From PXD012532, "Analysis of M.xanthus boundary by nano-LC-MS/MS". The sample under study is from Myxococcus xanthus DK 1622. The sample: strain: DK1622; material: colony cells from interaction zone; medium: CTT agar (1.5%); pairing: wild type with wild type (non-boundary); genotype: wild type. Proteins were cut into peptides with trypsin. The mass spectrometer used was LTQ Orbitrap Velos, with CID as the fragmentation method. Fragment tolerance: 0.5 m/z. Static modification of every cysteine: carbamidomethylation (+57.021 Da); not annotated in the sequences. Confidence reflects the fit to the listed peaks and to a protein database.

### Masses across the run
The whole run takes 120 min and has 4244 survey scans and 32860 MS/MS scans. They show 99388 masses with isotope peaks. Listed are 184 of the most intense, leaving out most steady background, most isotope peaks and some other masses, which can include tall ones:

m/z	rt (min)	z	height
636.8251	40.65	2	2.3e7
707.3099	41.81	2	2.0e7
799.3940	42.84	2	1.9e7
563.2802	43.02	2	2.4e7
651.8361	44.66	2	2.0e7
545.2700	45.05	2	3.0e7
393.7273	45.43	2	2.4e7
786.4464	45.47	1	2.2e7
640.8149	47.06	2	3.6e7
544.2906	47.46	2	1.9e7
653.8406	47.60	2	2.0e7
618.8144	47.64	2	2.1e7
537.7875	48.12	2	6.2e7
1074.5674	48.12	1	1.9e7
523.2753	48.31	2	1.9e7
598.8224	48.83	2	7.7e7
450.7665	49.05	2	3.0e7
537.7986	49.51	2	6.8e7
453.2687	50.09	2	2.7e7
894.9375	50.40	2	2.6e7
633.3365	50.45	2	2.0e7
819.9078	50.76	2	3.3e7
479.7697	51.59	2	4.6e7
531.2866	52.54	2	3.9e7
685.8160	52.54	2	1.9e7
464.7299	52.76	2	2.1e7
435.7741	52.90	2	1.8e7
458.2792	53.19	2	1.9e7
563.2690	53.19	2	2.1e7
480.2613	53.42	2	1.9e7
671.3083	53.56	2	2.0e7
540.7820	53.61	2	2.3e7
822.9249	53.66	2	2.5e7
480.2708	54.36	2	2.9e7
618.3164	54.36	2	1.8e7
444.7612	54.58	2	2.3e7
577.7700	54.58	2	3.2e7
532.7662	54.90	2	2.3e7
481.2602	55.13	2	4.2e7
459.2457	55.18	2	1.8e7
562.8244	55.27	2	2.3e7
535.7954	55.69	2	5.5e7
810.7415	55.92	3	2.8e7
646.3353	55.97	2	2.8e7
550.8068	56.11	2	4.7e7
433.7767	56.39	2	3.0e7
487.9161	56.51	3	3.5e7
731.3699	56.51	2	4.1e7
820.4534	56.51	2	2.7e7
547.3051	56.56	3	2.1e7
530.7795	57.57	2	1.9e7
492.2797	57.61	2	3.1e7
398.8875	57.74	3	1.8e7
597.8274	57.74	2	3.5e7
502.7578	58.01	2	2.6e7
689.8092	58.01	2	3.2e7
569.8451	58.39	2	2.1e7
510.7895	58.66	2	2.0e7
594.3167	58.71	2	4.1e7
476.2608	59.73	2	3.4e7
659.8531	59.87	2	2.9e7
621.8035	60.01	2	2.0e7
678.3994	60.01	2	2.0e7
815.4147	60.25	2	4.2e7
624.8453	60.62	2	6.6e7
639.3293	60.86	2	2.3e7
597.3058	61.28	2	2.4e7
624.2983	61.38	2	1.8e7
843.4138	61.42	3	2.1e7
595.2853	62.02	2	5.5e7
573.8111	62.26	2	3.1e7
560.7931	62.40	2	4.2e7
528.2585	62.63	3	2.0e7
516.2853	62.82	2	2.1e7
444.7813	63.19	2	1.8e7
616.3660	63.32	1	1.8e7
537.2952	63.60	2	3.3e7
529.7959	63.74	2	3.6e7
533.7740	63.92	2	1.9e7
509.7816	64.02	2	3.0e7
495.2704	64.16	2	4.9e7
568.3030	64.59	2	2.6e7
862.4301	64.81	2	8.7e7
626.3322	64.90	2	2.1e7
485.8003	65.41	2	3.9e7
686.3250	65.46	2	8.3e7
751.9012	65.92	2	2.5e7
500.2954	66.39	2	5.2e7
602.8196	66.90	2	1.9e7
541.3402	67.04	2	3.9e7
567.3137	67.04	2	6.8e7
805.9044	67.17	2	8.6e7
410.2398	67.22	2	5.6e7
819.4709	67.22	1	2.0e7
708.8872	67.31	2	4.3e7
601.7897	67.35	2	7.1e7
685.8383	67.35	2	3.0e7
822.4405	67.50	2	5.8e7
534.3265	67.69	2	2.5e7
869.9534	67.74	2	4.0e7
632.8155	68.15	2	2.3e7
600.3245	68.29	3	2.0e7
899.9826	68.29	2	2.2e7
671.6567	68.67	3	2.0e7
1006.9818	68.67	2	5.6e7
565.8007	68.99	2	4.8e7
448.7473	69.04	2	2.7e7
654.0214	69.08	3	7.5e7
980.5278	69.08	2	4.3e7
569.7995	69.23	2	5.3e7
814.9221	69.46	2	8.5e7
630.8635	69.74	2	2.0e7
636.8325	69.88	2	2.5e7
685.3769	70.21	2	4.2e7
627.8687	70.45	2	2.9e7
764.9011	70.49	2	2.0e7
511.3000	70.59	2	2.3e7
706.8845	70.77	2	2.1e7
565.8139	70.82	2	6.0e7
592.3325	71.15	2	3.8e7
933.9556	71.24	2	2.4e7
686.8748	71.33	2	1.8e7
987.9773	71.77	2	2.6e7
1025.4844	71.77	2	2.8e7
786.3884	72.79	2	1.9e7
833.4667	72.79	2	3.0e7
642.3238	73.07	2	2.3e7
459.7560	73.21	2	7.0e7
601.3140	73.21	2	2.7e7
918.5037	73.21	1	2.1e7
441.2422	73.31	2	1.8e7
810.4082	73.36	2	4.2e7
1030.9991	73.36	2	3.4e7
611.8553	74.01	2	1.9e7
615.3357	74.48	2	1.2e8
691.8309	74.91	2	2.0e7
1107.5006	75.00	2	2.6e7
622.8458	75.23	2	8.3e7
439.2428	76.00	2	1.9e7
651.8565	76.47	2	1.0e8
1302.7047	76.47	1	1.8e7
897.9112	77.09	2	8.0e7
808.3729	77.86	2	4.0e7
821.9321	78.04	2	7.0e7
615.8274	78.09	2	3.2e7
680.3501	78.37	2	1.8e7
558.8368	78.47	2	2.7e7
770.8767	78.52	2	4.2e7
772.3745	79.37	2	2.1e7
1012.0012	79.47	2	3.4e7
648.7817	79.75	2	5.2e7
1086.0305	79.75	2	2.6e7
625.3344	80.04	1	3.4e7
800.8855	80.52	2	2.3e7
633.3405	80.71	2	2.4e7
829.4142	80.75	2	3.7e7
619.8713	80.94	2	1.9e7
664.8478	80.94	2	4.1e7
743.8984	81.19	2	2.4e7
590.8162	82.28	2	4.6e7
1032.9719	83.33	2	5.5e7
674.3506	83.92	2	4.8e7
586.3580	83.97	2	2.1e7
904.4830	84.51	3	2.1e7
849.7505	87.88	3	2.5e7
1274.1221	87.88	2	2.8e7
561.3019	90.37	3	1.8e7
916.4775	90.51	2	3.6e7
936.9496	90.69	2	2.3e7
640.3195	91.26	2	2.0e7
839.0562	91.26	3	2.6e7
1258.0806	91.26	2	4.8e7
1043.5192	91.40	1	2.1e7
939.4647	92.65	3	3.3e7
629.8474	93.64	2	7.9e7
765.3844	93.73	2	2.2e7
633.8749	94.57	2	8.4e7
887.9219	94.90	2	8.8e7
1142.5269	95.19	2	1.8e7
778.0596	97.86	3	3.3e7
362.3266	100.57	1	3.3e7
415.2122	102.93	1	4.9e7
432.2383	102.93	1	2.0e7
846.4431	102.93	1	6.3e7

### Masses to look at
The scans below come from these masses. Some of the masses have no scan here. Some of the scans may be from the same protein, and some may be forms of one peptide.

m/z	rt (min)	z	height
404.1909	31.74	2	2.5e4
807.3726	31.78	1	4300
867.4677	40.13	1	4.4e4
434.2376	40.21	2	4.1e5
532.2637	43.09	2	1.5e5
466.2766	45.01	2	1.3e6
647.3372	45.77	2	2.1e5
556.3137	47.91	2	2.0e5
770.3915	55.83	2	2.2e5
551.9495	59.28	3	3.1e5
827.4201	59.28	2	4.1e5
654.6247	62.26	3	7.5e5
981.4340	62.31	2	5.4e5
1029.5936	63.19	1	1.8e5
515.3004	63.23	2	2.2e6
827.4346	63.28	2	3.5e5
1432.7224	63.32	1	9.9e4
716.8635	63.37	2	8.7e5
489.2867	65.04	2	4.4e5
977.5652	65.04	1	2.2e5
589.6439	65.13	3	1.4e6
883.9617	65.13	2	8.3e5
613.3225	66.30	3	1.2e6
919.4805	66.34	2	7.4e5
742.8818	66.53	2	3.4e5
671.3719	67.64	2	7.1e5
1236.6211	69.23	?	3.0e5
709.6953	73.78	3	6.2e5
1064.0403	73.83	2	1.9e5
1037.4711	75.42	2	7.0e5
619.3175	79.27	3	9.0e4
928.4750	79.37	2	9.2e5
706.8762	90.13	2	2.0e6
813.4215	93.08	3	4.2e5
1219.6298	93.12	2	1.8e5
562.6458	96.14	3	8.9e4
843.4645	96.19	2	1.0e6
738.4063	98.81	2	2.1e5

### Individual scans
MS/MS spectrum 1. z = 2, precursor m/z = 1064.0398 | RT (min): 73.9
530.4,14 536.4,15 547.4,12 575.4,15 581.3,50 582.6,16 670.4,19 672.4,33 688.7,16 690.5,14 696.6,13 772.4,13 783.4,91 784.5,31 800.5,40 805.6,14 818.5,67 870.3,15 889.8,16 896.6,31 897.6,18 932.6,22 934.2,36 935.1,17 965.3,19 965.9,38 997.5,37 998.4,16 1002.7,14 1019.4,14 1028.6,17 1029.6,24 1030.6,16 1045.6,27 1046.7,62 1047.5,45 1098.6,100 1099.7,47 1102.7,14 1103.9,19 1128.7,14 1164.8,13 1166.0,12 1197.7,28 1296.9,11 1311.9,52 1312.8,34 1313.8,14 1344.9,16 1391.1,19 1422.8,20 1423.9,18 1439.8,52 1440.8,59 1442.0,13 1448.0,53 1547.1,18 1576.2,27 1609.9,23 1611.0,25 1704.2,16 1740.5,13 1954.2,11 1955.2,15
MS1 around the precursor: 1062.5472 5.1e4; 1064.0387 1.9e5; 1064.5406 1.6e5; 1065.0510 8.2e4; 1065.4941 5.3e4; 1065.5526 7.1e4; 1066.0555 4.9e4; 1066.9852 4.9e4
Candidates:
- FIGAEGIQNVTTLSDYKDR: near certain, 99%
Protein: Thiol peroxidase (tpx, Q1CYA4)
Assigned peaks: [(581.3, "y4"), (696.6, "y5 +D"), (783.4, "y6 +S"), (896.6, "y7 +L"), (997.5, "y8 +T"), (1098.6, "y9 +T"), (1197.7, "y10 +V"), (1311.9, "y11 +N"), (1439.8, "y12 +Q"), (1609.9, "y14 +GI"), (805.6, "y14++"), (870.3, "y15++ +E"), (934.2, "y17++ +GA"), (575.4, "b6"), (1029.6, "b10"), (1344.9, "b13 +TTL"), (1422.8, "y12-NH3"), (670.4, "b7-H2O"), (547.4, "a6"), (784.5, "y6 M+1"), (897.6, "y7 M+1"), (998.4, "y8 M+1"), (1030.6, "b10 M+1"), (1099.7, "y9 M+1"), (1312.8, "y11 M+1"), (1423.9, "y12-NH3 M+1"), (1611.0, "y14 M+1")]

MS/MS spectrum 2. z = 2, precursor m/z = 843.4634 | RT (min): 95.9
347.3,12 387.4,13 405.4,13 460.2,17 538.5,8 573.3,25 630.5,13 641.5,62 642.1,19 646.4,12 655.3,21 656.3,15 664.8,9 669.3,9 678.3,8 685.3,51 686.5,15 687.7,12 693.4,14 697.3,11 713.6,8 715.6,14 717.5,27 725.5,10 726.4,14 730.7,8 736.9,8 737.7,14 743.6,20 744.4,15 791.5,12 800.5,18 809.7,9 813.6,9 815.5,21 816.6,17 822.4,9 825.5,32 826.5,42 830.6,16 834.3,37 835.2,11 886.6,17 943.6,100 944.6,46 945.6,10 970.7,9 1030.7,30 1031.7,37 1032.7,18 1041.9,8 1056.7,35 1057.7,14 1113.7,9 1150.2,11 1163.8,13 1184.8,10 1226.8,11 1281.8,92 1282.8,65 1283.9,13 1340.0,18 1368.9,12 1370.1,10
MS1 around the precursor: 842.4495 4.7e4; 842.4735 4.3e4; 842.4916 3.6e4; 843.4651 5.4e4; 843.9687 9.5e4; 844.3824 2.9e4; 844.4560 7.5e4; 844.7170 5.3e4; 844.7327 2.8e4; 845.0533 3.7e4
Candidates:
- FGISPQLGAEILLGDR: near certain, 99%
Protein: Outer membrane protein beta-barrel domain-containing protein (MXAN_5686, Q1D0J9)
Assigned peaks: [(347.3, "y3 +GDR"), (460.2, "y4 +L"), (573.3, "y5 +L"), (686.5, "y6 +I"), (815.5, "y7 +E"), (886.6, "y8 +A"), (943.6, "y9 +G"), (1056.7, "y10 +L"), (1184.8, "y11 +Q"), (1281.8, "y12 +P"), (641.5, "y12++"), (685.3, "y13++ +S"), (405.4, "b4"), (630.5, "b6 +PQ"), (743.6, "b7 +L"), (800.5, "b8 +G"), (1113.7, "b11 +AEI"), (1226.8, "b12 +L"), (1340.0, "b13 +L"), (725.5, "b7-H2O"), (726.4, "b7-NH3"), (715.6, "a7"), (834.3, "precursor-H2O++"), (944.6, "y9 M+1"), (1057.7, "y10 M+1"), (1282.8, "y12 M+1")]

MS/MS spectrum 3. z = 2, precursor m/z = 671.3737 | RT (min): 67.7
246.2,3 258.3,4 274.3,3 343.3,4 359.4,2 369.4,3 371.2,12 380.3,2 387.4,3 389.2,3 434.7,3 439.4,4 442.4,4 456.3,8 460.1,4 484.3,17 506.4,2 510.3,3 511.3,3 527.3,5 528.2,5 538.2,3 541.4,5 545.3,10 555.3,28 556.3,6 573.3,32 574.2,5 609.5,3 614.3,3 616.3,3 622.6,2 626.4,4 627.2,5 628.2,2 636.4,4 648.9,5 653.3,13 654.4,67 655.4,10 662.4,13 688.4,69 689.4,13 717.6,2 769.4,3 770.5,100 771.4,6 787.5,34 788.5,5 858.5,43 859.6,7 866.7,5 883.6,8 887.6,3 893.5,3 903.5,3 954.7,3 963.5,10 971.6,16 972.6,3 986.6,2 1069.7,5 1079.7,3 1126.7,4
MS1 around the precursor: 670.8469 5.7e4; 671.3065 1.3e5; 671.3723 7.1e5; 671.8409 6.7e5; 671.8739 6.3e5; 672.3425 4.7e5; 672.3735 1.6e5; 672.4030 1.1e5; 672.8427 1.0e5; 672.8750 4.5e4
Candidates:
- AGEIIAVPLSESR: very likely, 90%
Protein: ATP-dependent 6-phosphofructokinase (pfkA, Q1D577)
Assigned peaks: [(688.4, "y6"), (787.5, "y7 +V"), (858.5, "y8 +A"), (971.6, "y9 +I"), (258.3, "b3 +AGE"), (371.2, "b4 +I"), (484.3, "b5 +I"), (555.3, "b6 +A"), (654.4, "b7 +V"), (769.4, "y7-H2O"), (770.5, "y7-NH3"), (636.4, "b7-H2O"), (343.3, "a4"), (456.3, "a5"), (527.3, "a6"), (662.4, "precursor-H2O++"), (556.3, "b6 M+1"), (655.4, "b7 M+1"), (689.4, "y6 M+1"), (771.4, "y7-NH3 M+1"), (788.5, "y7 M+1"), (859.6, "y8 M+1"), (972.6, "y9 M+1")]

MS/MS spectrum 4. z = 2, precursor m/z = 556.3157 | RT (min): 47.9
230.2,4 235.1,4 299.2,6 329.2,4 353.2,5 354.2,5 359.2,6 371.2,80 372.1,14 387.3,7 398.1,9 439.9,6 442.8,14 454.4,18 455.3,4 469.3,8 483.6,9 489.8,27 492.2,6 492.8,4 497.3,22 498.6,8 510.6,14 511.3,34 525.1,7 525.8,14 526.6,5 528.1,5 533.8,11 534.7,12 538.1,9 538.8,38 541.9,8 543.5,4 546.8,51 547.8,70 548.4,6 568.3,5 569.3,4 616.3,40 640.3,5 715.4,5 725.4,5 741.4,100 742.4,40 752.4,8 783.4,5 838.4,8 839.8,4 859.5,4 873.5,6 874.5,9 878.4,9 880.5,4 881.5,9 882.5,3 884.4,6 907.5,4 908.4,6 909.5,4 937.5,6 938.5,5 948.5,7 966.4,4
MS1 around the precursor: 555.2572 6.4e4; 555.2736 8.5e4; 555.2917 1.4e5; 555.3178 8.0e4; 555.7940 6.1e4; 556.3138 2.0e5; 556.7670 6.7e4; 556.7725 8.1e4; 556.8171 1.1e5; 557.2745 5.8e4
Candidates:
- RVDPAGELVR: very likely, 95%
Protein: ATP-dependent 6-phosphofructokinase (pfkA, Q1D577)
Assigned peaks: [(387.3, "y3 +LVR"), (741.4, "y7"), (371.2, "b3 +RVD"), (725.4, "b7"), (353.2, "b3-H2O"), (354.2, "b3-NH3"), (469.3, "b9++ or y9-H2O++"), (547.8, "precursor-H2O++"), (372.1, "b3 M+1"), (742.4, "y7 M+1")]

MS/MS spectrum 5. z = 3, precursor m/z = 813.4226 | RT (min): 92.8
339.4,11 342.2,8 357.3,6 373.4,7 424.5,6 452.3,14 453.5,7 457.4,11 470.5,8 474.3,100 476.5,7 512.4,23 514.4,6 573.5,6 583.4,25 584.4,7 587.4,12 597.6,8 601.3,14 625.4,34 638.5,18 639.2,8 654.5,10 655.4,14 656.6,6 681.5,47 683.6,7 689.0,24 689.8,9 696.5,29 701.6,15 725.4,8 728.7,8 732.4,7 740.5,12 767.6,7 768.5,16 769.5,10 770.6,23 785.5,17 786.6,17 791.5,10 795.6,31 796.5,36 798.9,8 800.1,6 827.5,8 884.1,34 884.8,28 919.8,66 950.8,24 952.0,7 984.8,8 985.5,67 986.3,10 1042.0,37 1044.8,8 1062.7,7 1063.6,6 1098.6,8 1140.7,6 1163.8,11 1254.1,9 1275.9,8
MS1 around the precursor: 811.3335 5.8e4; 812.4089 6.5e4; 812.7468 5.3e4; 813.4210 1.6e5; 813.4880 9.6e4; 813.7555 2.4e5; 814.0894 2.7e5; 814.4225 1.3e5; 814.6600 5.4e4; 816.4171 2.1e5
Candidates:
- ENILMALNYTPDIPIGGGGVTHR: near certain, 99%
Protein: Outer membrane protein beta-barrel domain-containing protein (MXAN_5686, Q1D0J9)
Assigned peaks: [(512.4, "y4"), (683.6, "y7 +GGG"), (342.2, "y7++"), (740.5, "y8 +G"), (950.8, "y10 +PI"), (638.5, "y13++ +PDI"), (827.5, "y16++ +NYT"), (884.1, "y17++ +L"), (919.8, "y18++ +A"), (985.5, "y19++ +M"), (1042.0, "y20++ +L"), (1098.6, "y21++ +I"), (357.3, "b3 +ENI"), (601.3, "b5 +LM"), (785.5, "b7 +AL"), (1062.7, "b9 +NY"), (1163.8, "b10 +T"), (452.3, "b4-H2O"), (583.4, "b5-H2O"), (655.4, "b6-NH3"), (767.6, "b7-H2O"), (768.5, "b7-NH3"), (770.6, "y15++ or y22+++"), (656.6, "b6-NH3 M+1"), (769.5, "b7-NH3 M+1"), (952.0, "y10 M+1")]

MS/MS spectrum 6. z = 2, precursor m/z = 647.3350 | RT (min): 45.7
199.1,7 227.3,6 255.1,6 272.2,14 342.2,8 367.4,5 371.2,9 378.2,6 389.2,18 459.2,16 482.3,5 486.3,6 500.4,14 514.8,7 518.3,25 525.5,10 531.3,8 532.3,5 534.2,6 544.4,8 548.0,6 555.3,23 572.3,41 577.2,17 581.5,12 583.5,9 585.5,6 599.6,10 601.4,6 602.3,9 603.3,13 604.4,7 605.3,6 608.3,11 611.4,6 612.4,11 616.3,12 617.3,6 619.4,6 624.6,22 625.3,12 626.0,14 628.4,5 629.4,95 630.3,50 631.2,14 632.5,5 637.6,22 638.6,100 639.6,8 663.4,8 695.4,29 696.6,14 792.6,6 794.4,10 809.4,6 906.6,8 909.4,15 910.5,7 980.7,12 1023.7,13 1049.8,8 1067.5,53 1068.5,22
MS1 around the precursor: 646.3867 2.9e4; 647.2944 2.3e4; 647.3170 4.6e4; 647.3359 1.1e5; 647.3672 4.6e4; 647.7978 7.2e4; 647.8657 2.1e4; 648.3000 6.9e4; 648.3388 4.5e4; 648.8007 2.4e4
Candidates:
- LLSADVSTESGSK: near certain, 99%
Protein: TonB domain protein (MXAN_2305, Q1D9Z8)
Assigned peaks: [(378.2, "y4"), (608.3, "y6 +TE"), (695.4, "y7 +S"), (794.4, "y8 +V"), (909.4, "y9 +D"), (980.7, "y10 +A"), (1067.5, "y11 +S"), (534.2, "y11++"), (227.3, "b2 +LL"), (500.4, "b5 +SAD"), (599.6, "b6 +V"), (367.4, "b4-H2O"), (482.3, "b5-H2O"), (199.1, "a2"), (638.6, "precursor-H2O++"), (910.5, "y9 M+1"), (1068.5, "y11 M+1")]

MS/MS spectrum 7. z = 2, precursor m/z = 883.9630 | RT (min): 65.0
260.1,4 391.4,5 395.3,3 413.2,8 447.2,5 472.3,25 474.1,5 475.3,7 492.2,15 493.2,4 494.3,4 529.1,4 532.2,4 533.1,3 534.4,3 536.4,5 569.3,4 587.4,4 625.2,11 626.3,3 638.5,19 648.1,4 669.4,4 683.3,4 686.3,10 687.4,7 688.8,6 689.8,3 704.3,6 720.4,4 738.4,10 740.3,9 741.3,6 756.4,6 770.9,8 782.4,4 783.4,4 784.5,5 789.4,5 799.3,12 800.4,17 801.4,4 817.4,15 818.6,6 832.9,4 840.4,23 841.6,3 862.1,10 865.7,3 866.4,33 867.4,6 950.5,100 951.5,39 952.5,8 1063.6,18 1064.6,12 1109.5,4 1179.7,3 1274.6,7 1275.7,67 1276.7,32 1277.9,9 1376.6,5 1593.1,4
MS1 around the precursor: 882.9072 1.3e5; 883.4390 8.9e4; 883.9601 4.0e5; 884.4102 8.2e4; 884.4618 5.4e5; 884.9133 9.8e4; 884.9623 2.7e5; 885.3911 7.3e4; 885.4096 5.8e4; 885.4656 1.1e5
Compared with scan 5, this peptide measures about 671.33 Da lighter. Recurring here: scan 5's y7, y8, y10 and y13++. Shifted by that mass: that scan's b10 to 492.2 (b4 here).
Candidates:
- LNYTPDIPIGGGGVTHR: near certain, 99%
Protein: Outer membrane protein beta-barrel domain-containing protein (MXAN_5686, Q1D0J9)
Assigned peaks: [(413.2, "y3 +THR"), (569.3, "y5 +GV"), (626.3, "y6 +G"), (683.3, "y7 +G"), (740.3, "y8 +G"), (950.5, "y10 +PI"), (1063.6, "y11 +I"), (532.2, "y11++"), (1275.7, "y13 +PD"), (638.5, "y13++"), (1376.6, "y14 +T"), (688.8, "y14++"), (492.2, "b4"), (704.3, "b6 +PD"), (817.4, "b7 +I"), (395.3, "y3-H2O"), (494.3, "y4-H2O"), (474.1, "b4-H2O"), (475.3, "b4-NH3"), (686.3, "b6-H2O"), (799.3, "b7-H2O"), (800.4, "b7-NH3"), (789.4, "a7"), (493.2, "b4 M+1"), (741.3, "y8 M+1"), (801.4, "b7-NH3 M+1"), (818.6, "b7 M+1"), (951.5, "y10 M+1"), (1064.6, "y11 M+1"), (1276.7, "y13 M+1")]

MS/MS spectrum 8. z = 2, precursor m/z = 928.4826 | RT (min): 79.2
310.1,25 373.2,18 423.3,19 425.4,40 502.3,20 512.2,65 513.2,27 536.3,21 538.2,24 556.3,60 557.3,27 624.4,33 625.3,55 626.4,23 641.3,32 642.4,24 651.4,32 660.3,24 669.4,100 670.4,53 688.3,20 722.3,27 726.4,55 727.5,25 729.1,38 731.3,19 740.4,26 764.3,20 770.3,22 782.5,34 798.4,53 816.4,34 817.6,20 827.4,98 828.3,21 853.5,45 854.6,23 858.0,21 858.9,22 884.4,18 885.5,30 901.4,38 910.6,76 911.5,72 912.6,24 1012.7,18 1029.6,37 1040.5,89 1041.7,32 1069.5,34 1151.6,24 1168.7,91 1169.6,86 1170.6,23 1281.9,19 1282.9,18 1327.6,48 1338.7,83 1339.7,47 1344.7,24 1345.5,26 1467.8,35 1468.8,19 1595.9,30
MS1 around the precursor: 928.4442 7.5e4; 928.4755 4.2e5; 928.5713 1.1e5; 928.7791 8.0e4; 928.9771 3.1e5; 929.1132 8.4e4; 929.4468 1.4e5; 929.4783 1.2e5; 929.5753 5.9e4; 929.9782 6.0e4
Against scan 1, this peptide measures about 271.11 Da lighter. Recurring here: scan 1's b10 and b13. Moved by the same mass: that scan's y4 to 310.1 (y2 here), y5 to 425.4 (y3 here), y6 to 512.2 (y4 here), y7 to 625.3 (y5 here), y8 to 726.4 (y6 here).
Candidates:
- FIGAEGIQNVTTLSDYK: near certain, 99%
Protein: Thiol peroxidase (tpx, Q1CYA4)
Assigned peaks: [(310.1, "y2 +YK"), (425.4, "y3 +D"), (512.2, "y4 +S"), (625.3, "y5 +L"), (726.4, "y6 +T"), (827.4, "y7 +T"), (1040.5, "y9 +NV"), (1168.7, "y10 +Q"), (641.3, "y11++ +I"), (1338.7, "y12 +G"), (1467.8, "y13 +E"), (770.3, "y14++ +A"), (1595.9, "y15 +G"), (688.3, "b7"), (816.4, "b8 +Q"), (1029.6, "b10 +NV"), (1344.7, "b13 +TTL"), (1151.6, "y10-NH3"), (1327.6, "b13-NH3"), (660.3, "a7"), (798.4, "y15++ or b8-H2O"), (513.2, "y4 M+1"), (626.4, "y5 M+1"), (727.5, "y6 M+1"), (828.3, "y7 M+1"), (1041.7, "y9 M+1"), (1339.7, "y12 M+1"), (1468.8, "y13 M+1")]

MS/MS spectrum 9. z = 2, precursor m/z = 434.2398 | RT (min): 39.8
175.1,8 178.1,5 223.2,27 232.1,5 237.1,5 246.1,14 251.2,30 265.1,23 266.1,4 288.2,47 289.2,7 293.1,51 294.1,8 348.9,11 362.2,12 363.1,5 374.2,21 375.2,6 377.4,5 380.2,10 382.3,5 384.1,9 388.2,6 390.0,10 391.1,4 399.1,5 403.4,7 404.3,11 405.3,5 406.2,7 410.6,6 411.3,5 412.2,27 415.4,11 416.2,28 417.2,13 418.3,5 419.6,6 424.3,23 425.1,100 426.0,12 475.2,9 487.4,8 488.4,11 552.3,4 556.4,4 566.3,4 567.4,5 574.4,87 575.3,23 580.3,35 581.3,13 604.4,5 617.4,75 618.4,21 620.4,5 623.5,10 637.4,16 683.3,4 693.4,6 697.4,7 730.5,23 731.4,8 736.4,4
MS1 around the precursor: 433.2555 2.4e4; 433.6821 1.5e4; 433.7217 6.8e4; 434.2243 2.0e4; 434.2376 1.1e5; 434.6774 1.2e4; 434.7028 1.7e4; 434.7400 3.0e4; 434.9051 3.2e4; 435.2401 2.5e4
Candidates:
- HIEAEIR: near certain, 98%
Protein: ATP-dependent 6-phosphofructokinase (pfkA, Q1D577)
Assigned peaks: [(175.1, "y1 +R"), (288.2, "y2 +I"), (488.4, "y4 +AE"), (617.4, "y5 +E"), (730.5, "y6 +I"), (251.2, "b2 +HI"), (380.2, "b3 +E"), (580.3, "b5 +AE"), (693.4, "b6 +I"), (362.2, "b3-H2O"), (223.2, "a2"), (552.3, "a5"), (425.1, "precursor-H2O++"), (581.3, "b5 M+1"), (618.4, "y5 M+1"), (731.4, "y6 M+1")]

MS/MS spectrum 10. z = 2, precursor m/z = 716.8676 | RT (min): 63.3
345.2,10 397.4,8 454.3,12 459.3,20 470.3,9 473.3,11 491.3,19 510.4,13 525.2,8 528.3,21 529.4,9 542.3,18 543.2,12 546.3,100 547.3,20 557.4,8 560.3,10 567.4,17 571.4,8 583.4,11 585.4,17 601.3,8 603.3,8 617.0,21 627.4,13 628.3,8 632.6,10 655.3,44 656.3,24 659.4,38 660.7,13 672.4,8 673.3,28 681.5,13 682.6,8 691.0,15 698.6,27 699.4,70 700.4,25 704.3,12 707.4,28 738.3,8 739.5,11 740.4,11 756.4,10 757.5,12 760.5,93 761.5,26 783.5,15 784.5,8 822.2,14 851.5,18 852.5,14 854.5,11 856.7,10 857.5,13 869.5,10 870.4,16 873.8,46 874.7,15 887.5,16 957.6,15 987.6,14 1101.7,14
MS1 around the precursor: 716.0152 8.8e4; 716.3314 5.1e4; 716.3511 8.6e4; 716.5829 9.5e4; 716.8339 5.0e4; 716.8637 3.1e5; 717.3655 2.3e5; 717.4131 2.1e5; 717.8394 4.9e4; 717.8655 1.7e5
Candidates:
- EAMNNLTISNGLR: near certain, 99%
Protein: Oxidoreductase, short chain dehydrogenase/reductase family (MXAN_0915, Q1DDU7)
Assigned peaks: [(345.2, "y3 +GLR"), (459.3, "y4 +N"), (546.3, "y5 +S"), (659.4, "y6 +I"), (760.5, "y7 +T"), (873.8, "y8 +L"), (987.6, "y9 +N"), (1101.7, "y10 +N"), (617.0, "y11++ +M"), (560.3, "b5"), (673.3, "b6 +L"), (887.5, "b8 +TI"), (528.3, "y5-H2O"), (542.3, "b5-H2O"), (655.3, "b6-H2O"), (756.4, "b7-H2O"), (869.5, "b8-H2O"), (870.4, "b8-NH3"), (529.4, "y5-H2O M+1"), (547.3, "y5 M+1"), (761.5, "y7 M+1"), (874.7, "y8 M+1")]

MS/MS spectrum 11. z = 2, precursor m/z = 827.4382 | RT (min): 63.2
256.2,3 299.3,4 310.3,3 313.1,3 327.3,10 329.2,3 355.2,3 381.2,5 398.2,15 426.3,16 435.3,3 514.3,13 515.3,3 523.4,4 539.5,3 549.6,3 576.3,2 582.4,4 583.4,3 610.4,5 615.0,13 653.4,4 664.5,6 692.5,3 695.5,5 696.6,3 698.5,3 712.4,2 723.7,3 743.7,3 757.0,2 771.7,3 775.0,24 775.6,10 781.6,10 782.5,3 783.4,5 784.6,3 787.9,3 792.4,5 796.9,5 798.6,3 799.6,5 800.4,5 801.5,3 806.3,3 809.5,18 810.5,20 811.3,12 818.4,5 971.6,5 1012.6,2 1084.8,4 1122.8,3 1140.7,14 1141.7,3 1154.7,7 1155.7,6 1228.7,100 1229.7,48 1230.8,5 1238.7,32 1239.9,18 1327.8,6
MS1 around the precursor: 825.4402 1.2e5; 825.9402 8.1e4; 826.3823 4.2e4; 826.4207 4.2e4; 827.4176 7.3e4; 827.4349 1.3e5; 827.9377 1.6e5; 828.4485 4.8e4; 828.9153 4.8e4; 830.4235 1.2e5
Candidates:
- AALAVPCDLTQPQAAK: near certain, 99%
Protein: Oxidoreductase, short chain dehydrogenase/reductase family (MXAN_0915, Q1DDU7)
Assigned peaks: [(514.3, "y5"), (971.6, "y9"), (1228.7, "y11 +PC"), (615.0, "y11++"), (1327.8, "y12 +V"), (664.5, "y12++"), (256.2, "b3 +AAL"), (327.3, "b4 +A"), (426.3, "b5 +V"), (523.4, "b6 +P"), (798.6, "b8 +CD"), (1012.6, "b10 +LT"), (1140.7, "b11 +Q"), (1122.8, "b11-H2O"), (299.3, "a4"), (398.2, "a5"), (515.3, "y5 M+1"), (1141.7, "b11 M+1"), (1229.7, "y11 M+1")]

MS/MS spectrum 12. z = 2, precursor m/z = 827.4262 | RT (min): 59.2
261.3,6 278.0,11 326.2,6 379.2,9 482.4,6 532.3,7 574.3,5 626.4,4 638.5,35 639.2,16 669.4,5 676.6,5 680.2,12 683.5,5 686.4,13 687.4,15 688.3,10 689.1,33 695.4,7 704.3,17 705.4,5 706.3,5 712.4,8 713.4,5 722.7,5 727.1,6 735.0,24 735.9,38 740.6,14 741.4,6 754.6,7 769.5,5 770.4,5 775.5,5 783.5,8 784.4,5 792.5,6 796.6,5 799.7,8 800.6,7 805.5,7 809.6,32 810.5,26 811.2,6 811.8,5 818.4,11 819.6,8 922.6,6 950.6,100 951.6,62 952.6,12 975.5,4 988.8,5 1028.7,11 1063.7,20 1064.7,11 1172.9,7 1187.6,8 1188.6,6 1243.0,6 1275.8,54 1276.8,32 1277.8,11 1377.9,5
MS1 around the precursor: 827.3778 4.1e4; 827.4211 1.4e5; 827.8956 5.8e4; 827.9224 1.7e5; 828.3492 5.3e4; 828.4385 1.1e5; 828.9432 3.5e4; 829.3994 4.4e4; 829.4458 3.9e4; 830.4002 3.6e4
Relative to scan 7, the neutral mass is about 113.07 Da lighter. The peaks in common include scan 7's y7, y8, y10, y11, y11++, y13, y13++ and y14++. Moved by the same mass: scan 7's b4 to 379.2 (b3 here), b7 to 704.3 (b6 here).
Candidates:
- NYTPDIPIGGGGVTHR: near certain, 99%
Protein: Outer membrane protein beta-barrel domain-containing protein (MXAN_5686, Q1D0J9)
Assigned peaks: [(626.4, "y6"), (683.5, "y7 +G"), (740.6, "y8 +G"), (950.6, "y10 +PI"), (1063.7, "y11 +I"), (532.3, "y11++"), (1275.8, "y13 +PD"), (638.5, "y13++"), (689.1, "y14++ +T"), (278.0, "b2 +NY"), (379.2, "b3 +T"), (704.3, "b6 +PDI"), (1028.7, "b10"), (680.2, "y14-H2O++"), (261.3, "b2-NH3"), (574.3, "b5-NH3"), (686.4, "b6-H2O"), (687.4, "b6-NH3"), (783.5, "b7-H2O"), (676.6, "a6"), (818.4, "precursor-H2O++"), (705.4, "b6 M+1"), (741.4, "y8 M+1"), (951.6, "y10 M+1"), (1064.7, "y11 M+1"), (1276.8, "y13 M+1")]

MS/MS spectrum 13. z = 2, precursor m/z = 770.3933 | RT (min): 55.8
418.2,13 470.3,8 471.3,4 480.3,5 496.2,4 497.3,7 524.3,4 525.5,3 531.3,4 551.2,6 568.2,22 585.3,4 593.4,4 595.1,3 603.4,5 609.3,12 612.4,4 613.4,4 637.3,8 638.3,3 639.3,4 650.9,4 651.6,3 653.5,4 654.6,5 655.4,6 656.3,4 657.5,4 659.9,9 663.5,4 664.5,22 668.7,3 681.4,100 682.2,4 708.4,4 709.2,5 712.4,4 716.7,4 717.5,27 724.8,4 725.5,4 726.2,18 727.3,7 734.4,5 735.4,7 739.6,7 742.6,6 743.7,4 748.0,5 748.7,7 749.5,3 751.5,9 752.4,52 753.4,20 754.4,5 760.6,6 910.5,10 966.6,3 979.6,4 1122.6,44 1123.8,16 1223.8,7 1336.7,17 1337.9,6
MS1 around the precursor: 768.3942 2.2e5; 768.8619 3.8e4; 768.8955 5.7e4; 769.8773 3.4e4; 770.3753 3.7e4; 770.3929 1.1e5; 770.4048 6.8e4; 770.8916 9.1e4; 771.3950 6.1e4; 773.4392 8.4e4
Candidates:
- TVSNEVAQHGVTLNA: near certain, 98%
Protein: Oxidoreductase, short chain dehydrogenase/reductase family (MXAN_0915, Q1DDU7)
Assigned peaks: [(418.2, "y4"), (910.5, "y9"), (531.3, "b5"), (966.6, "b9"), (1122.6, "b11 +GV"), (1223.8, "b12 +T"), (1336.7, "b13 +L"), (726.2, "b14++ +N"), (613.4, "b6-NH3"), (659.9, "b13-H2O++"), (1337.9, "b13 M+1")]

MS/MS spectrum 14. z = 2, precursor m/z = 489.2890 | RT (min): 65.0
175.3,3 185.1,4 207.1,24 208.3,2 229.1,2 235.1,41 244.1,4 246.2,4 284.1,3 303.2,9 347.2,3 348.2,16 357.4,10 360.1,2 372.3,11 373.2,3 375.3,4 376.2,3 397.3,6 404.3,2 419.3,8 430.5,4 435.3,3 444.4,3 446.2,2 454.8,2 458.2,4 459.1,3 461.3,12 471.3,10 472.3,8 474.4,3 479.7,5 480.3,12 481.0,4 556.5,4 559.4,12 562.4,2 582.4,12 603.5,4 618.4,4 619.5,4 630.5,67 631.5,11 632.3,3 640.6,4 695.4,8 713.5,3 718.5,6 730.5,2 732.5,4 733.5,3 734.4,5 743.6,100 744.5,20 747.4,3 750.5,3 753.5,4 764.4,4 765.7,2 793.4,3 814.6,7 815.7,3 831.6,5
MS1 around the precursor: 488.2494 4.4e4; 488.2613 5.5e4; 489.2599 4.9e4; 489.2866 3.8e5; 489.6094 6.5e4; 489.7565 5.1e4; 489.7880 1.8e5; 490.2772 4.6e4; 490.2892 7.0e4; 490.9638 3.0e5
Candidates:
- YAIAEALVK: near certain, 99%
Protein: Oxidoreductase, short chain dehydrogenase/reductase family (MXAN_0915, Q1DDU7)
Assigned peaks: [(246.2, "y2 +VK"), (559.4, "y5 +EAL"), (630.5, "y6 +A"), (743.6, "y7 +I"), (372.3, "y7++"), (814.6, "y8 +A"), (235.1, "b2 +YA"), (348.2, "b3 +I"), (419.3, "b4 +A"), (619.5, "b6 +EA"), (732.5, "b7 +L"), (831.6, "b8 +V"), (207.1, "a2"), (480.3, "precursor-H2O++"), (631.5, "y6 M+1"), (733.5, "b7 M+1"), (744.5, "y7 M+1"), (815.7, "y8 M+1")]

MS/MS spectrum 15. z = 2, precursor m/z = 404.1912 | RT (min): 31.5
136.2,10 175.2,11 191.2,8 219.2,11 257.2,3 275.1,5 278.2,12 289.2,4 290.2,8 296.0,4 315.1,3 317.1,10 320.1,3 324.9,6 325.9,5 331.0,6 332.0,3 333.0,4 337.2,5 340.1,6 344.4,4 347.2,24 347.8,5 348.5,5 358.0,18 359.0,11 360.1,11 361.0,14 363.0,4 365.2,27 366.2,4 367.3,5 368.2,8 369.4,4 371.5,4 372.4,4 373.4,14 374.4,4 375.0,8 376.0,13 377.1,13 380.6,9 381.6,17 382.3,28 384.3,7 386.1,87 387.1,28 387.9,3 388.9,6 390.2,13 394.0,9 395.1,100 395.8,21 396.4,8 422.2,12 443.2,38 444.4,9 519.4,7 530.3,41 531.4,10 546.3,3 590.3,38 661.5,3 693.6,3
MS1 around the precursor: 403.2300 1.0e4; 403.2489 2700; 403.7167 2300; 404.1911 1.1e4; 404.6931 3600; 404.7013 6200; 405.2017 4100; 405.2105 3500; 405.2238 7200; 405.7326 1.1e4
Candidates:
- GGYSGPGGR: near certain, 99%
Protein: Outer membrane protein beta-barrel domain-containing protein (MXAN_5686, Q1D0J9)
Assigned peaks: [(175.2, "y1 +R"), (289.2, "y3 +GG"), (386.1, "y4 +P"), (443.2, "y5 +G"), (530.3, "y6 +S"), (376.0, "y8++ +GY"), (278.2, "b3 +GGY"), (365.2, "b4 +S"), (422.2, "b5 +G"), (347.2, "b4-H2O or y7++"), (395.1, "precursor-H2O++"), (136.2, "immonium Y"), (366.2, "b4 M+1"), (387.1, "y4 M+1"), (444.4, "y5 M+1"), (531.4, "y6 M+1")]

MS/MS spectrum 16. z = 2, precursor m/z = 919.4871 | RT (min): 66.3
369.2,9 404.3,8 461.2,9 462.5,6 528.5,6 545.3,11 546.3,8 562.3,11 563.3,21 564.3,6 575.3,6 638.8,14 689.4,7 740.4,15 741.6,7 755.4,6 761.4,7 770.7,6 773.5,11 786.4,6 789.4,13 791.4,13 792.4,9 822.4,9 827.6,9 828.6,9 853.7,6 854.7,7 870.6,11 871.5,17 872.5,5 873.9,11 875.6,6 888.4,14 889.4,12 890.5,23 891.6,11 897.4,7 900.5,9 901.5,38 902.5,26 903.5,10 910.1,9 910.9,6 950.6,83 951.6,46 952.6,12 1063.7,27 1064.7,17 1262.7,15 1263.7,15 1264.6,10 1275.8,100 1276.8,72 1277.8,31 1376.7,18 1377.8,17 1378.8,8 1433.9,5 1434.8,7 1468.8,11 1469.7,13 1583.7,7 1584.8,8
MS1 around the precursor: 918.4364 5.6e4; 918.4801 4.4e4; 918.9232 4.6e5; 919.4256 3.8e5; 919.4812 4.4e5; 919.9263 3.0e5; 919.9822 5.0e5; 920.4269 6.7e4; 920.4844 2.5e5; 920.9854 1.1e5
Compared with scan 7, this peptide measures about 71.05 Da heavier. The peaks in common include scan 7's y8, y10, y11, y13 and y14. Moved by the same mass: scan 7's b4 to 563.3 (b5 here), b7 to 888.4 (b8 here).
Candidates:
- ALNYTPDIPIGGGGVTHR: very likely, 90%
Protein: Outer membrane protein beta-barrel domain-containing protein (MXAN_5686, Q1D0J9)
Assigned peaks: [(740.4, "y8"), (950.6, "y10 +PI"), (1063.7, "y11 +I"), (1275.8, "y13 +PD"), (1376.7, "y14 +T"), (770.7, "y15++ +Y"), (827.6, "y16++ +N"), (462.5, "b4"), (563.3, "b5 +T"), (888.4, "b8 +PDI"), (761.4, "y15-H2O++"), (545.3, "b5-H2O"), (870.6, "b8-H2O"), (871.5, "b8-NH3"), (564.3, "b5 M+1"), (872.5, "b8-NH3 M+1"), (951.6, "y10 M+1"), (1064.7, "y11 M+1"), (1276.8, "y13 M+1"), (1377.8, "y14 M+1")]

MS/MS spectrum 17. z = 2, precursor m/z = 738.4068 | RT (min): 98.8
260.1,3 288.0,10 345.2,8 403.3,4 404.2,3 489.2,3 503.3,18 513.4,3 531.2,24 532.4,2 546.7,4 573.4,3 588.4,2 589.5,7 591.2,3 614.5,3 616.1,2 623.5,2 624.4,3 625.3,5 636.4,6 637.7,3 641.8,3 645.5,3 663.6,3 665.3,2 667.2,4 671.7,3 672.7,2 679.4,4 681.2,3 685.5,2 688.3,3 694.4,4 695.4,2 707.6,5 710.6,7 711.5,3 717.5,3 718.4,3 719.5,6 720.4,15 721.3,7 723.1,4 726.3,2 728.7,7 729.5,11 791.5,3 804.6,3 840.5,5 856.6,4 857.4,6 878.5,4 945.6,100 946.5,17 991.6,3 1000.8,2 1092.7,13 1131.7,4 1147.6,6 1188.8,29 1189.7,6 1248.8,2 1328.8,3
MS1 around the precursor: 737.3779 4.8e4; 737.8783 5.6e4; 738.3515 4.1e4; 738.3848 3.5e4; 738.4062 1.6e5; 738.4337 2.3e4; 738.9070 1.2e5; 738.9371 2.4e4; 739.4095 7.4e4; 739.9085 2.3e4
Candidates:
- TWGWPLVFTAGLK: near certain, 99%
Protein: Outer membrane protein beta-barrel domain-containing protein (MXAN_5686, Q1D0J9)
Assigned peaks: [(489.2, "y5"), (636.4, "y6 +F"), (945.6, "y9 +PLV"), (1188.8, "y11 +GW"), (288.0, "b2 +TW"), (345.2, "b3 +G"), (531.2, "b4 +W"), (840.5, "b7 +PLV"), (717.5, "y7-H2O"), (718.4, "y7-NH3"), (503.3, "a4"), (729.5, "precursor-H2O++"), (946.5, "y9 M+1"), (1189.7, "y11 M+1")]

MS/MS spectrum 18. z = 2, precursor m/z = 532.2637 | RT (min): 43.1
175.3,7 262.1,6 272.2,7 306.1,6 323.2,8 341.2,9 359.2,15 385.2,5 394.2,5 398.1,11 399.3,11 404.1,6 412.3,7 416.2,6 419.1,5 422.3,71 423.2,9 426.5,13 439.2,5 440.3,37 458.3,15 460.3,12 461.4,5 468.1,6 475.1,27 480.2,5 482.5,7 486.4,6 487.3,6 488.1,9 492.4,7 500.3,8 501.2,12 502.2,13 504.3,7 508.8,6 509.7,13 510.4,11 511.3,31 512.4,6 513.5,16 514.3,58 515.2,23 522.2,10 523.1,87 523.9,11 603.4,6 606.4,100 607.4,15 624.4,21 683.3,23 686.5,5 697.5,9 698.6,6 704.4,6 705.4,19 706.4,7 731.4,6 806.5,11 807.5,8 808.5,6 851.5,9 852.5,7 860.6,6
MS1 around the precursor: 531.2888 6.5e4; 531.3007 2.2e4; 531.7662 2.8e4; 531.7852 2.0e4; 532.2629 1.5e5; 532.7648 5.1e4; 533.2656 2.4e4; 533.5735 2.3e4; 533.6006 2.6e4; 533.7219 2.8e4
Candidates:
- EGATVAICSR: near certain, 99%
Protein: Oxidoreductase, short chain dehydrogenase/reductase family (MXAN_0915, Q1DDU7)
Assigned peaks: [(175.3, "y1 +R"), (262.1, "y2 +S"), (422.3, "y3 +C"), (606.4, "y5 +AI"), (705.4, "y6 +V"), (806.5, "y7 +T"), (359.2, "b4"), (458.3, "b5 +V"), (860.6, "y8-NH3"), (341.2, "b4-H2O"), (440.3, "b5-H2O"), (511.3, "b6-H2O"), (624.4, "b7-H2O"), (523.1, "precursor-H2O++"), (423.2, "y3 M+1"), (512.4, "b6-H2O M+1"), (607.4, "y5 M+1"), (706.4, "y6 M+1")]

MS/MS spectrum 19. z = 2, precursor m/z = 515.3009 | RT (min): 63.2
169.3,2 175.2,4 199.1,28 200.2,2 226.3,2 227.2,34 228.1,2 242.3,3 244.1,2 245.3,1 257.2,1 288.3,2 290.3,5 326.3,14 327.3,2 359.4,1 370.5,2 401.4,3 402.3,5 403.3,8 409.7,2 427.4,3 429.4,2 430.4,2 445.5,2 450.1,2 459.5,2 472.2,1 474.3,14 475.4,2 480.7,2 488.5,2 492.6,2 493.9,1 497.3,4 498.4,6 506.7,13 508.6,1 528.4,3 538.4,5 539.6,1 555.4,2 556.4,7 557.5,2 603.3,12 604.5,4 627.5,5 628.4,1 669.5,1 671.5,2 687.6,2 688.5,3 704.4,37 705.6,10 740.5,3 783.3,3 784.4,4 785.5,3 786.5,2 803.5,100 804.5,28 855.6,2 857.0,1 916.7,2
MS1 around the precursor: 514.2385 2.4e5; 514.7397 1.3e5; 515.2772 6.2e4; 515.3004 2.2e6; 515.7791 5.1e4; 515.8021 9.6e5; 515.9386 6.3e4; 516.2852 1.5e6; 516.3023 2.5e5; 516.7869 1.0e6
Candidates:
- LIVTEALDR: near certain, 99%
Protein: ATP-dependent 6-phosphofructokinase (pfkA, Q1D577)
Assigned peaks: [(175.2, "y1 +R"), (290.3, "y2 +D"), (403.3, "y3 +L"), (474.3, "y4 +A"), (603.3, "y5 +E"), (704.4, "y6 +T"), (803.5, "y7 +V"), (402.3, "y7++"), (916.7, "y8 +I"), (227.2, "b2 +LI"), (326.3, "b3 +V"), (427.4, "b4 +T"), (556.4, "b5 +E"), (627.5, "b6 +A"), (740.5, "b7 +L"), (538.4, "b5-H2O"), (199.1, "a2"), (528.4, "a5"), (475.4, "y4 M+1"), (539.6, "b5-H2O M+1"), (557.5, "b5 M+1"), (604.5, "y5 M+1"), (628.4, "b6 M+1"), (705.6, "y6 M+1"), (804.5, "y7 M+1")]

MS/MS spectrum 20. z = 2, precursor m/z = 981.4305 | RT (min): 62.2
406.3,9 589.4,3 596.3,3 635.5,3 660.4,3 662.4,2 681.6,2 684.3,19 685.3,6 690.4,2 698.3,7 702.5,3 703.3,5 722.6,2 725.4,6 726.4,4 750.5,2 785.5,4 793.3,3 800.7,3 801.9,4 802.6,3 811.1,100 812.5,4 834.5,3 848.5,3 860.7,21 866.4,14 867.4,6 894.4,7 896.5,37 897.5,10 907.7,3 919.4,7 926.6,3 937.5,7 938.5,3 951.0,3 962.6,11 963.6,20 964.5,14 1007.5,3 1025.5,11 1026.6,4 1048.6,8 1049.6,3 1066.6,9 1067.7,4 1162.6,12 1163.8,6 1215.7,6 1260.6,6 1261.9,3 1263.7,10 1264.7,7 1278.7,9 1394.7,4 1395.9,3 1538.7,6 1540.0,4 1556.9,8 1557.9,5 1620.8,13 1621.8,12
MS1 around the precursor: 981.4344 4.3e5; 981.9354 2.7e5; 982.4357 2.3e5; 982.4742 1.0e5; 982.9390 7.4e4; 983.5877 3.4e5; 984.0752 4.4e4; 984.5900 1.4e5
Candidates:
- EIVPEMTHEPDYDGAMK: near certain, 99%
Protein: Thiol peroxidase (tpx, Q1CYA4)
Assigned peaks: [(406.3, "y4"), (684.3, "y6 +YD"), (896.5, "y8 +PD"), (1025.5, "y9 +E"), (1162.6, "y10 +H"), (1263.7, "y11 +T"), (1394.7, "y12 +M"), (1620.8, "y14 +PE"), (811.1, "y14++"), (860.7, "y15++ +V"), (937.5, "b8"), (1066.6, "b9 +E"), (1278.7, "b11 +PD"), (1556.9, "b13 +YD"), (1007.5, "y9-H2O"), (681.6, "b6-H2O"), (1048.6, "b9-H2O"), (1260.6, "b11-H2O"), (1538.7, "b13-H2O"), (685.3, "y6 M+1"), (897.5, "y8 M+1"), (938.5, "b8 M+1"), (1026.6, "y9 M+1"), (1049.6, "b9-H2O M+1"), (1067.7, "b9 M+1"), (1264.7, "y11 M+1"), (1395.9, "y12 M+1"), (1557.9, "b13 M+1"), (1621.8, "y14 M+1")]

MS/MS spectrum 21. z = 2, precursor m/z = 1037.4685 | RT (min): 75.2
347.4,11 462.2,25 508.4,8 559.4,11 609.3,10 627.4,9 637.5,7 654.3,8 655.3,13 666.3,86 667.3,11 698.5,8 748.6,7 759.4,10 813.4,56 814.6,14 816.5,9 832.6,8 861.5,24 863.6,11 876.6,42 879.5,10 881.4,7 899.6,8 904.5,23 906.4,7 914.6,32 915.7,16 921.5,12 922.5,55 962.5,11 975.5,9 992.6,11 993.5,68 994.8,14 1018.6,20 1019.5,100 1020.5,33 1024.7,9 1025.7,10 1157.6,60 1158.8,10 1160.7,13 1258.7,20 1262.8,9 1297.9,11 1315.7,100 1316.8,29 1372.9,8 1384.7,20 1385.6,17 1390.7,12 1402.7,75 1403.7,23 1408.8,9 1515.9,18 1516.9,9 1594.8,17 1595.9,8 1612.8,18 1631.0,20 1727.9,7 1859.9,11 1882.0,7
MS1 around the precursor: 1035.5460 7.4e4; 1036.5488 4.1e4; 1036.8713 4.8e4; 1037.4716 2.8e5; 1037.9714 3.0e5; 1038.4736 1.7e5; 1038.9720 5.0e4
Candidates:
- TIDNDLSGTDQTFGFDTAR: near certain, 99%
Protein: ATP-dependent 6-phosphofructokinase (pfkA, Q1D577)
Assigned peaks: [(347.4, "y3 +TAR"), (462.2, "y4 +D"), (609.3, "y5 +F"), (666.3, "y6 +G"), (813.4, "y7 +F"), (914.6, "y8 +T"), (1157.6, "y10 +DQ"), (1258.7, "y11 +T"), (1315.7, "y12 +G"), (1402.7, "y13 +S"), (1515.9, "y14 +L"), (1631.0, "y15 +D"), (1859.9, "y17 +DN"), (559.4, "b5"), (759.4, "b7 +LS"), (816.5, "b8 +G"), (1160.7, "b11 +TDQ"), (1408.8, "b13 +TF"), (1612.8, "b15 +GF"), (1384.7, "y13-H2O"), (921.5, "y17-H2O++"), (654.3, "b6-H2O"), (655.3, "b6-NH3"), (899.6, "b9-H2O"), (1390.7, "b13-H2O"), (1594.8, "b15-H2O"), (1882.0, "b18-H2O"), (667.3, "y6 M+1"), (814.6, "y7 M+1"), (915.7, "y8 M+1"), (1316.8, "y12 M+1"), (1385.6, "y13-H2O M+1"), (1403.7, "y13 M+1"), (1516.9, "y14 M+1"), (1595.9, "b15-H2O M+1")]

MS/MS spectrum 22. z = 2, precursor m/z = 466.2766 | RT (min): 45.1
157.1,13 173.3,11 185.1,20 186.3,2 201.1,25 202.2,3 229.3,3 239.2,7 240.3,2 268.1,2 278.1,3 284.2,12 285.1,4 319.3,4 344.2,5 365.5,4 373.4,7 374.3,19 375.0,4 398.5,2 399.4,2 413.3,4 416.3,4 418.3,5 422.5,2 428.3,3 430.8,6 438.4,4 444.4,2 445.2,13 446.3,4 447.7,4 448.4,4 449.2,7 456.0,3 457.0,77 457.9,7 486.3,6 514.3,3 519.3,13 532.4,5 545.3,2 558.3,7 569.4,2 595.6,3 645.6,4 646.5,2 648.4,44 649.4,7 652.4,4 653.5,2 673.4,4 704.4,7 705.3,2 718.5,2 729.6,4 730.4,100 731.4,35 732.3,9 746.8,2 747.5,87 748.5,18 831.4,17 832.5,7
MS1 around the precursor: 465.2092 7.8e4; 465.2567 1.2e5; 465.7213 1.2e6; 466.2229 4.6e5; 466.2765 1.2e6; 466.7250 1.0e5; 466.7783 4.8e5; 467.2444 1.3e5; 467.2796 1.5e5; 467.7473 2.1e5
Candidates:
- ALVETVTAK: near certain, 99%
Protein: Oxidoreductase, short chain dehydrogenase/reductase family (MXAN_0915, Q1DDU7)
Assigned peaks: [(319.3, "y3 +TAK"), (418.3, "y4 +V"), (519.3, "y5 +T"), (648.4, "y6 +E"), (747.5, "y7 +V"), (374.3, "y7++"), (185.1, "b2 +AL"), (284.2, "b3 +V"), (413.3, "b4 +E"), (514.3, "b5 +T"), (201.1, "y2-NH3"), (730.4, "y7-NH3"), (157.1, "a2"), (486.3, "a5"), (457.0, "precursor-H2O++"), (649.4, "y6 M+1"), (731.4, "y7-NH3 M+1"), (748.5, "y7 M+1")]

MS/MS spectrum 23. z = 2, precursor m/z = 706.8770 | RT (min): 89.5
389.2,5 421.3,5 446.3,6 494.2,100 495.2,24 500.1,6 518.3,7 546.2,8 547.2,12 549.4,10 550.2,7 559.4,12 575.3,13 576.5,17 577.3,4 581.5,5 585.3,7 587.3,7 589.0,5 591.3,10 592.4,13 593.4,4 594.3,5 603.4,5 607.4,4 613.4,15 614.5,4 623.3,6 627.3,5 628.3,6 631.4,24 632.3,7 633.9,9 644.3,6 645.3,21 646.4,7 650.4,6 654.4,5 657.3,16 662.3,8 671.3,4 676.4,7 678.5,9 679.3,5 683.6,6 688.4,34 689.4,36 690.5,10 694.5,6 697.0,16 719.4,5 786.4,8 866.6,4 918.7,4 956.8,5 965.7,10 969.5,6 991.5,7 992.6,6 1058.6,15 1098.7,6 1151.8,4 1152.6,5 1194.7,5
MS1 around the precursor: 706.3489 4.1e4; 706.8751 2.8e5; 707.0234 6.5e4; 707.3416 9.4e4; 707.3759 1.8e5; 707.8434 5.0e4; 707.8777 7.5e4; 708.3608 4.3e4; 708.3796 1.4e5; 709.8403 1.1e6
Candidates:
- GAPEGPPLFVGATLS: likely, 70%
- anything else: long shot, 30%
Protein: Outer membrane protein beta-barrel domain-containing protein (MXAN_5686, Q1D0J9), if the peptide is right
Assigned peaks: [(547.2, "y6"), (694.5, "y7 +F"), (1058.6, "y11"), (719.4, "b8"), (965.7, "b10 +FV"), (1194.7, "b13 +GAT"), (676.4, "y7-H2O")]

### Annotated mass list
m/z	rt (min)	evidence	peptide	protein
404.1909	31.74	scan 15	GGYSGPGGR	Outer membrane protein beta-barrel domain-containing protein (Q1D0J9)
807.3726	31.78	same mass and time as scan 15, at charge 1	GGYSGPGGR	Outer membrane protein beta-barrel domain-containing protein (Q1D0J9)
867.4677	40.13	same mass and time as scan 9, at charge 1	HIEAEIR	pfkA
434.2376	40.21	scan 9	HIEAEIR	pfkA
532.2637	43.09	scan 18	EGATVAICSR	Oxidoreductase, short chain dehydrogenase/reductase family (Q1DDU7)
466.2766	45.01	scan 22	ALVETVTAK	Oxidoreductase, short chain dehydrogenase/reductase family (Q1DDU7)
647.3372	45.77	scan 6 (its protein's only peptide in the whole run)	LLSADVSTESGSK	TonB domain protein (Q1D9Z8) (rests on one peptide)
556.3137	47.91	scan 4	RVDPAGELVR	pfkA
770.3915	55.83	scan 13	TVSNEVAQHGVTLNA	Oxidoreductase, short chain dehydrogenase/reductase family (Q1DDU7)
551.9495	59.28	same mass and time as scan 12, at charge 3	NYTPDIPIGGGGVTHR	Outer membrane protein beta-barrel domain-containing protein (Q1D0J9)
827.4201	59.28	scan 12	NYTPDIPIGGGGVTHR	Outer membrane protein beta-barrel domain-containing protein (Q1D0J9)
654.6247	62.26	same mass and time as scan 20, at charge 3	EIVPEMTHEPDYDGAMK	tpx
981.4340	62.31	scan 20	EIVPEMTHEPDYDGAMK	tpx
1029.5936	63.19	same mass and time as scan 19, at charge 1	LIVTEALDR	pfkA
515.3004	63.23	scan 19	LIVTEALDR	pfkA
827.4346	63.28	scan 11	AALAVPCDLTQPQAAK	Oxidoreductase, short chain dehydrogenase/reductase family (Q1DDU7)
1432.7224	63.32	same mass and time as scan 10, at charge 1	EAMNNLTISNGLR	Oxidoreductase, short chain dehydrogenase/reductase family (Q1DDU7)
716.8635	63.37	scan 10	EAMNNLTISNGLR	Oxidoreductase, short chain dehydrogenase/reductase family (Q1DDU7)
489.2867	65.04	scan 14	YAIAEALVK	Oxidoreductase, short chain dehydrogenase/reductase family (Q1DDU7)
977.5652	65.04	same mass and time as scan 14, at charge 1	YAIAEALVK	Oxidoreductase, short chain dehydrogenase/reductase family (Q1DDU7)
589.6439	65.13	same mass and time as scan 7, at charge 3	LNYTPDIPIGGGGVTHR	Outer membrane protein beta-barrel domain-containing protein (Q1D0J9)
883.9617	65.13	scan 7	LNYTPDIPIGGGGVTHR	Outer membrane protein beta-barrel domain-containing protein (Q1D0J9)
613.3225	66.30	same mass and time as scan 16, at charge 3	ALNYTPDIPIGGGGVTHR	Outer membrane protein beta-barrel domain-containing protein (Q1D0J9)
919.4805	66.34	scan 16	ALNYTPDIPIGGGGVTHR	Outer membrane protein beta-barrel domain-containing protein (Q1D0J9)
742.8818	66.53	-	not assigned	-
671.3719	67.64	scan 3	AGEIIAVPLSESR	pfkA
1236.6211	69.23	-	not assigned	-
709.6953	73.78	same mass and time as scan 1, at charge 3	FIGAEGIQNVTTLSDYKDR	tpx
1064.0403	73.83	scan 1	FIGAEGIQNVTTLSDYKDR	tpx
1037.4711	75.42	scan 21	TIDNDLSGTDQTFGFDTAR	pfkA
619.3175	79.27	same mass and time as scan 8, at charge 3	FIGAEGIQNVTTLSDYK	tpx
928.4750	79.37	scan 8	FIGAEGIQNVTTLSDYK	tpx
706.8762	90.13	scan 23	GAPEGPPLFVGATLS (uncertain)	Outer membrane protein beta-barrel domain-containing protein (Q1D0J9), if the peptide is right
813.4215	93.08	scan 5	ENILMALNYTPDIPIGGGGVTHR	Outer membrane protein beta-barrel domain-containing protein (Q1D0J9)
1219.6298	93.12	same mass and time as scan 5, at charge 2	ENILMALNYTPDIPIGGGGVTHR	Outer membrane protein beta-barrel domain-containing protein (Q1D0J9)
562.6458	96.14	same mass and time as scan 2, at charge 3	FGISPQLGAEILLGDR	Outer membrane protein beta-barrel domain-containing protein (Q1D0J9)
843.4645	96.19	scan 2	FGISPQLGAEILLGDR	Outer membrane protein beta-barrel domain-containing protein (Q1D0J9)
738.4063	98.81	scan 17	TWGWPLVFTAGLK	Outer membrane protein beta-barrel domain-containing protein (Q1D0J9)

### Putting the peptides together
- Scans 1, 8 and 20: 3 peptides of Thiol peroxidase (tpx, Q1CYA4). These scans cover residues 98-116 and 149-165 of its 171 residues.
- Scans 2, 5, 7, 12, 15, 16 and 17: 7 peptides of Outer membrane protein beta-barrel domain-containing protein (MXAN_5686, Q1D0J9). These scans cover residues 41-49, 115-127 and 141-179 of its 188 residues. Scan 23 may belong here too.
- Scans 3, 4, 9, 19 and 21: 5 peptides of ATP-dependent 6-phosphofructokinase (pfkA, Q1D577). These scans cover residues 137-164, 274-280, 325-337 and 341-350 of its 361 residues.
- Scans 10, 11, 13, 14, 18 and 22: 6 peptides of Oxidoreductase, short chain dehydrogenase/reductase family (MXAN_0915, Q1DDU7). These scans cover residues 21-39, 53-77, 144-156 and 165-179 of its 245 residues.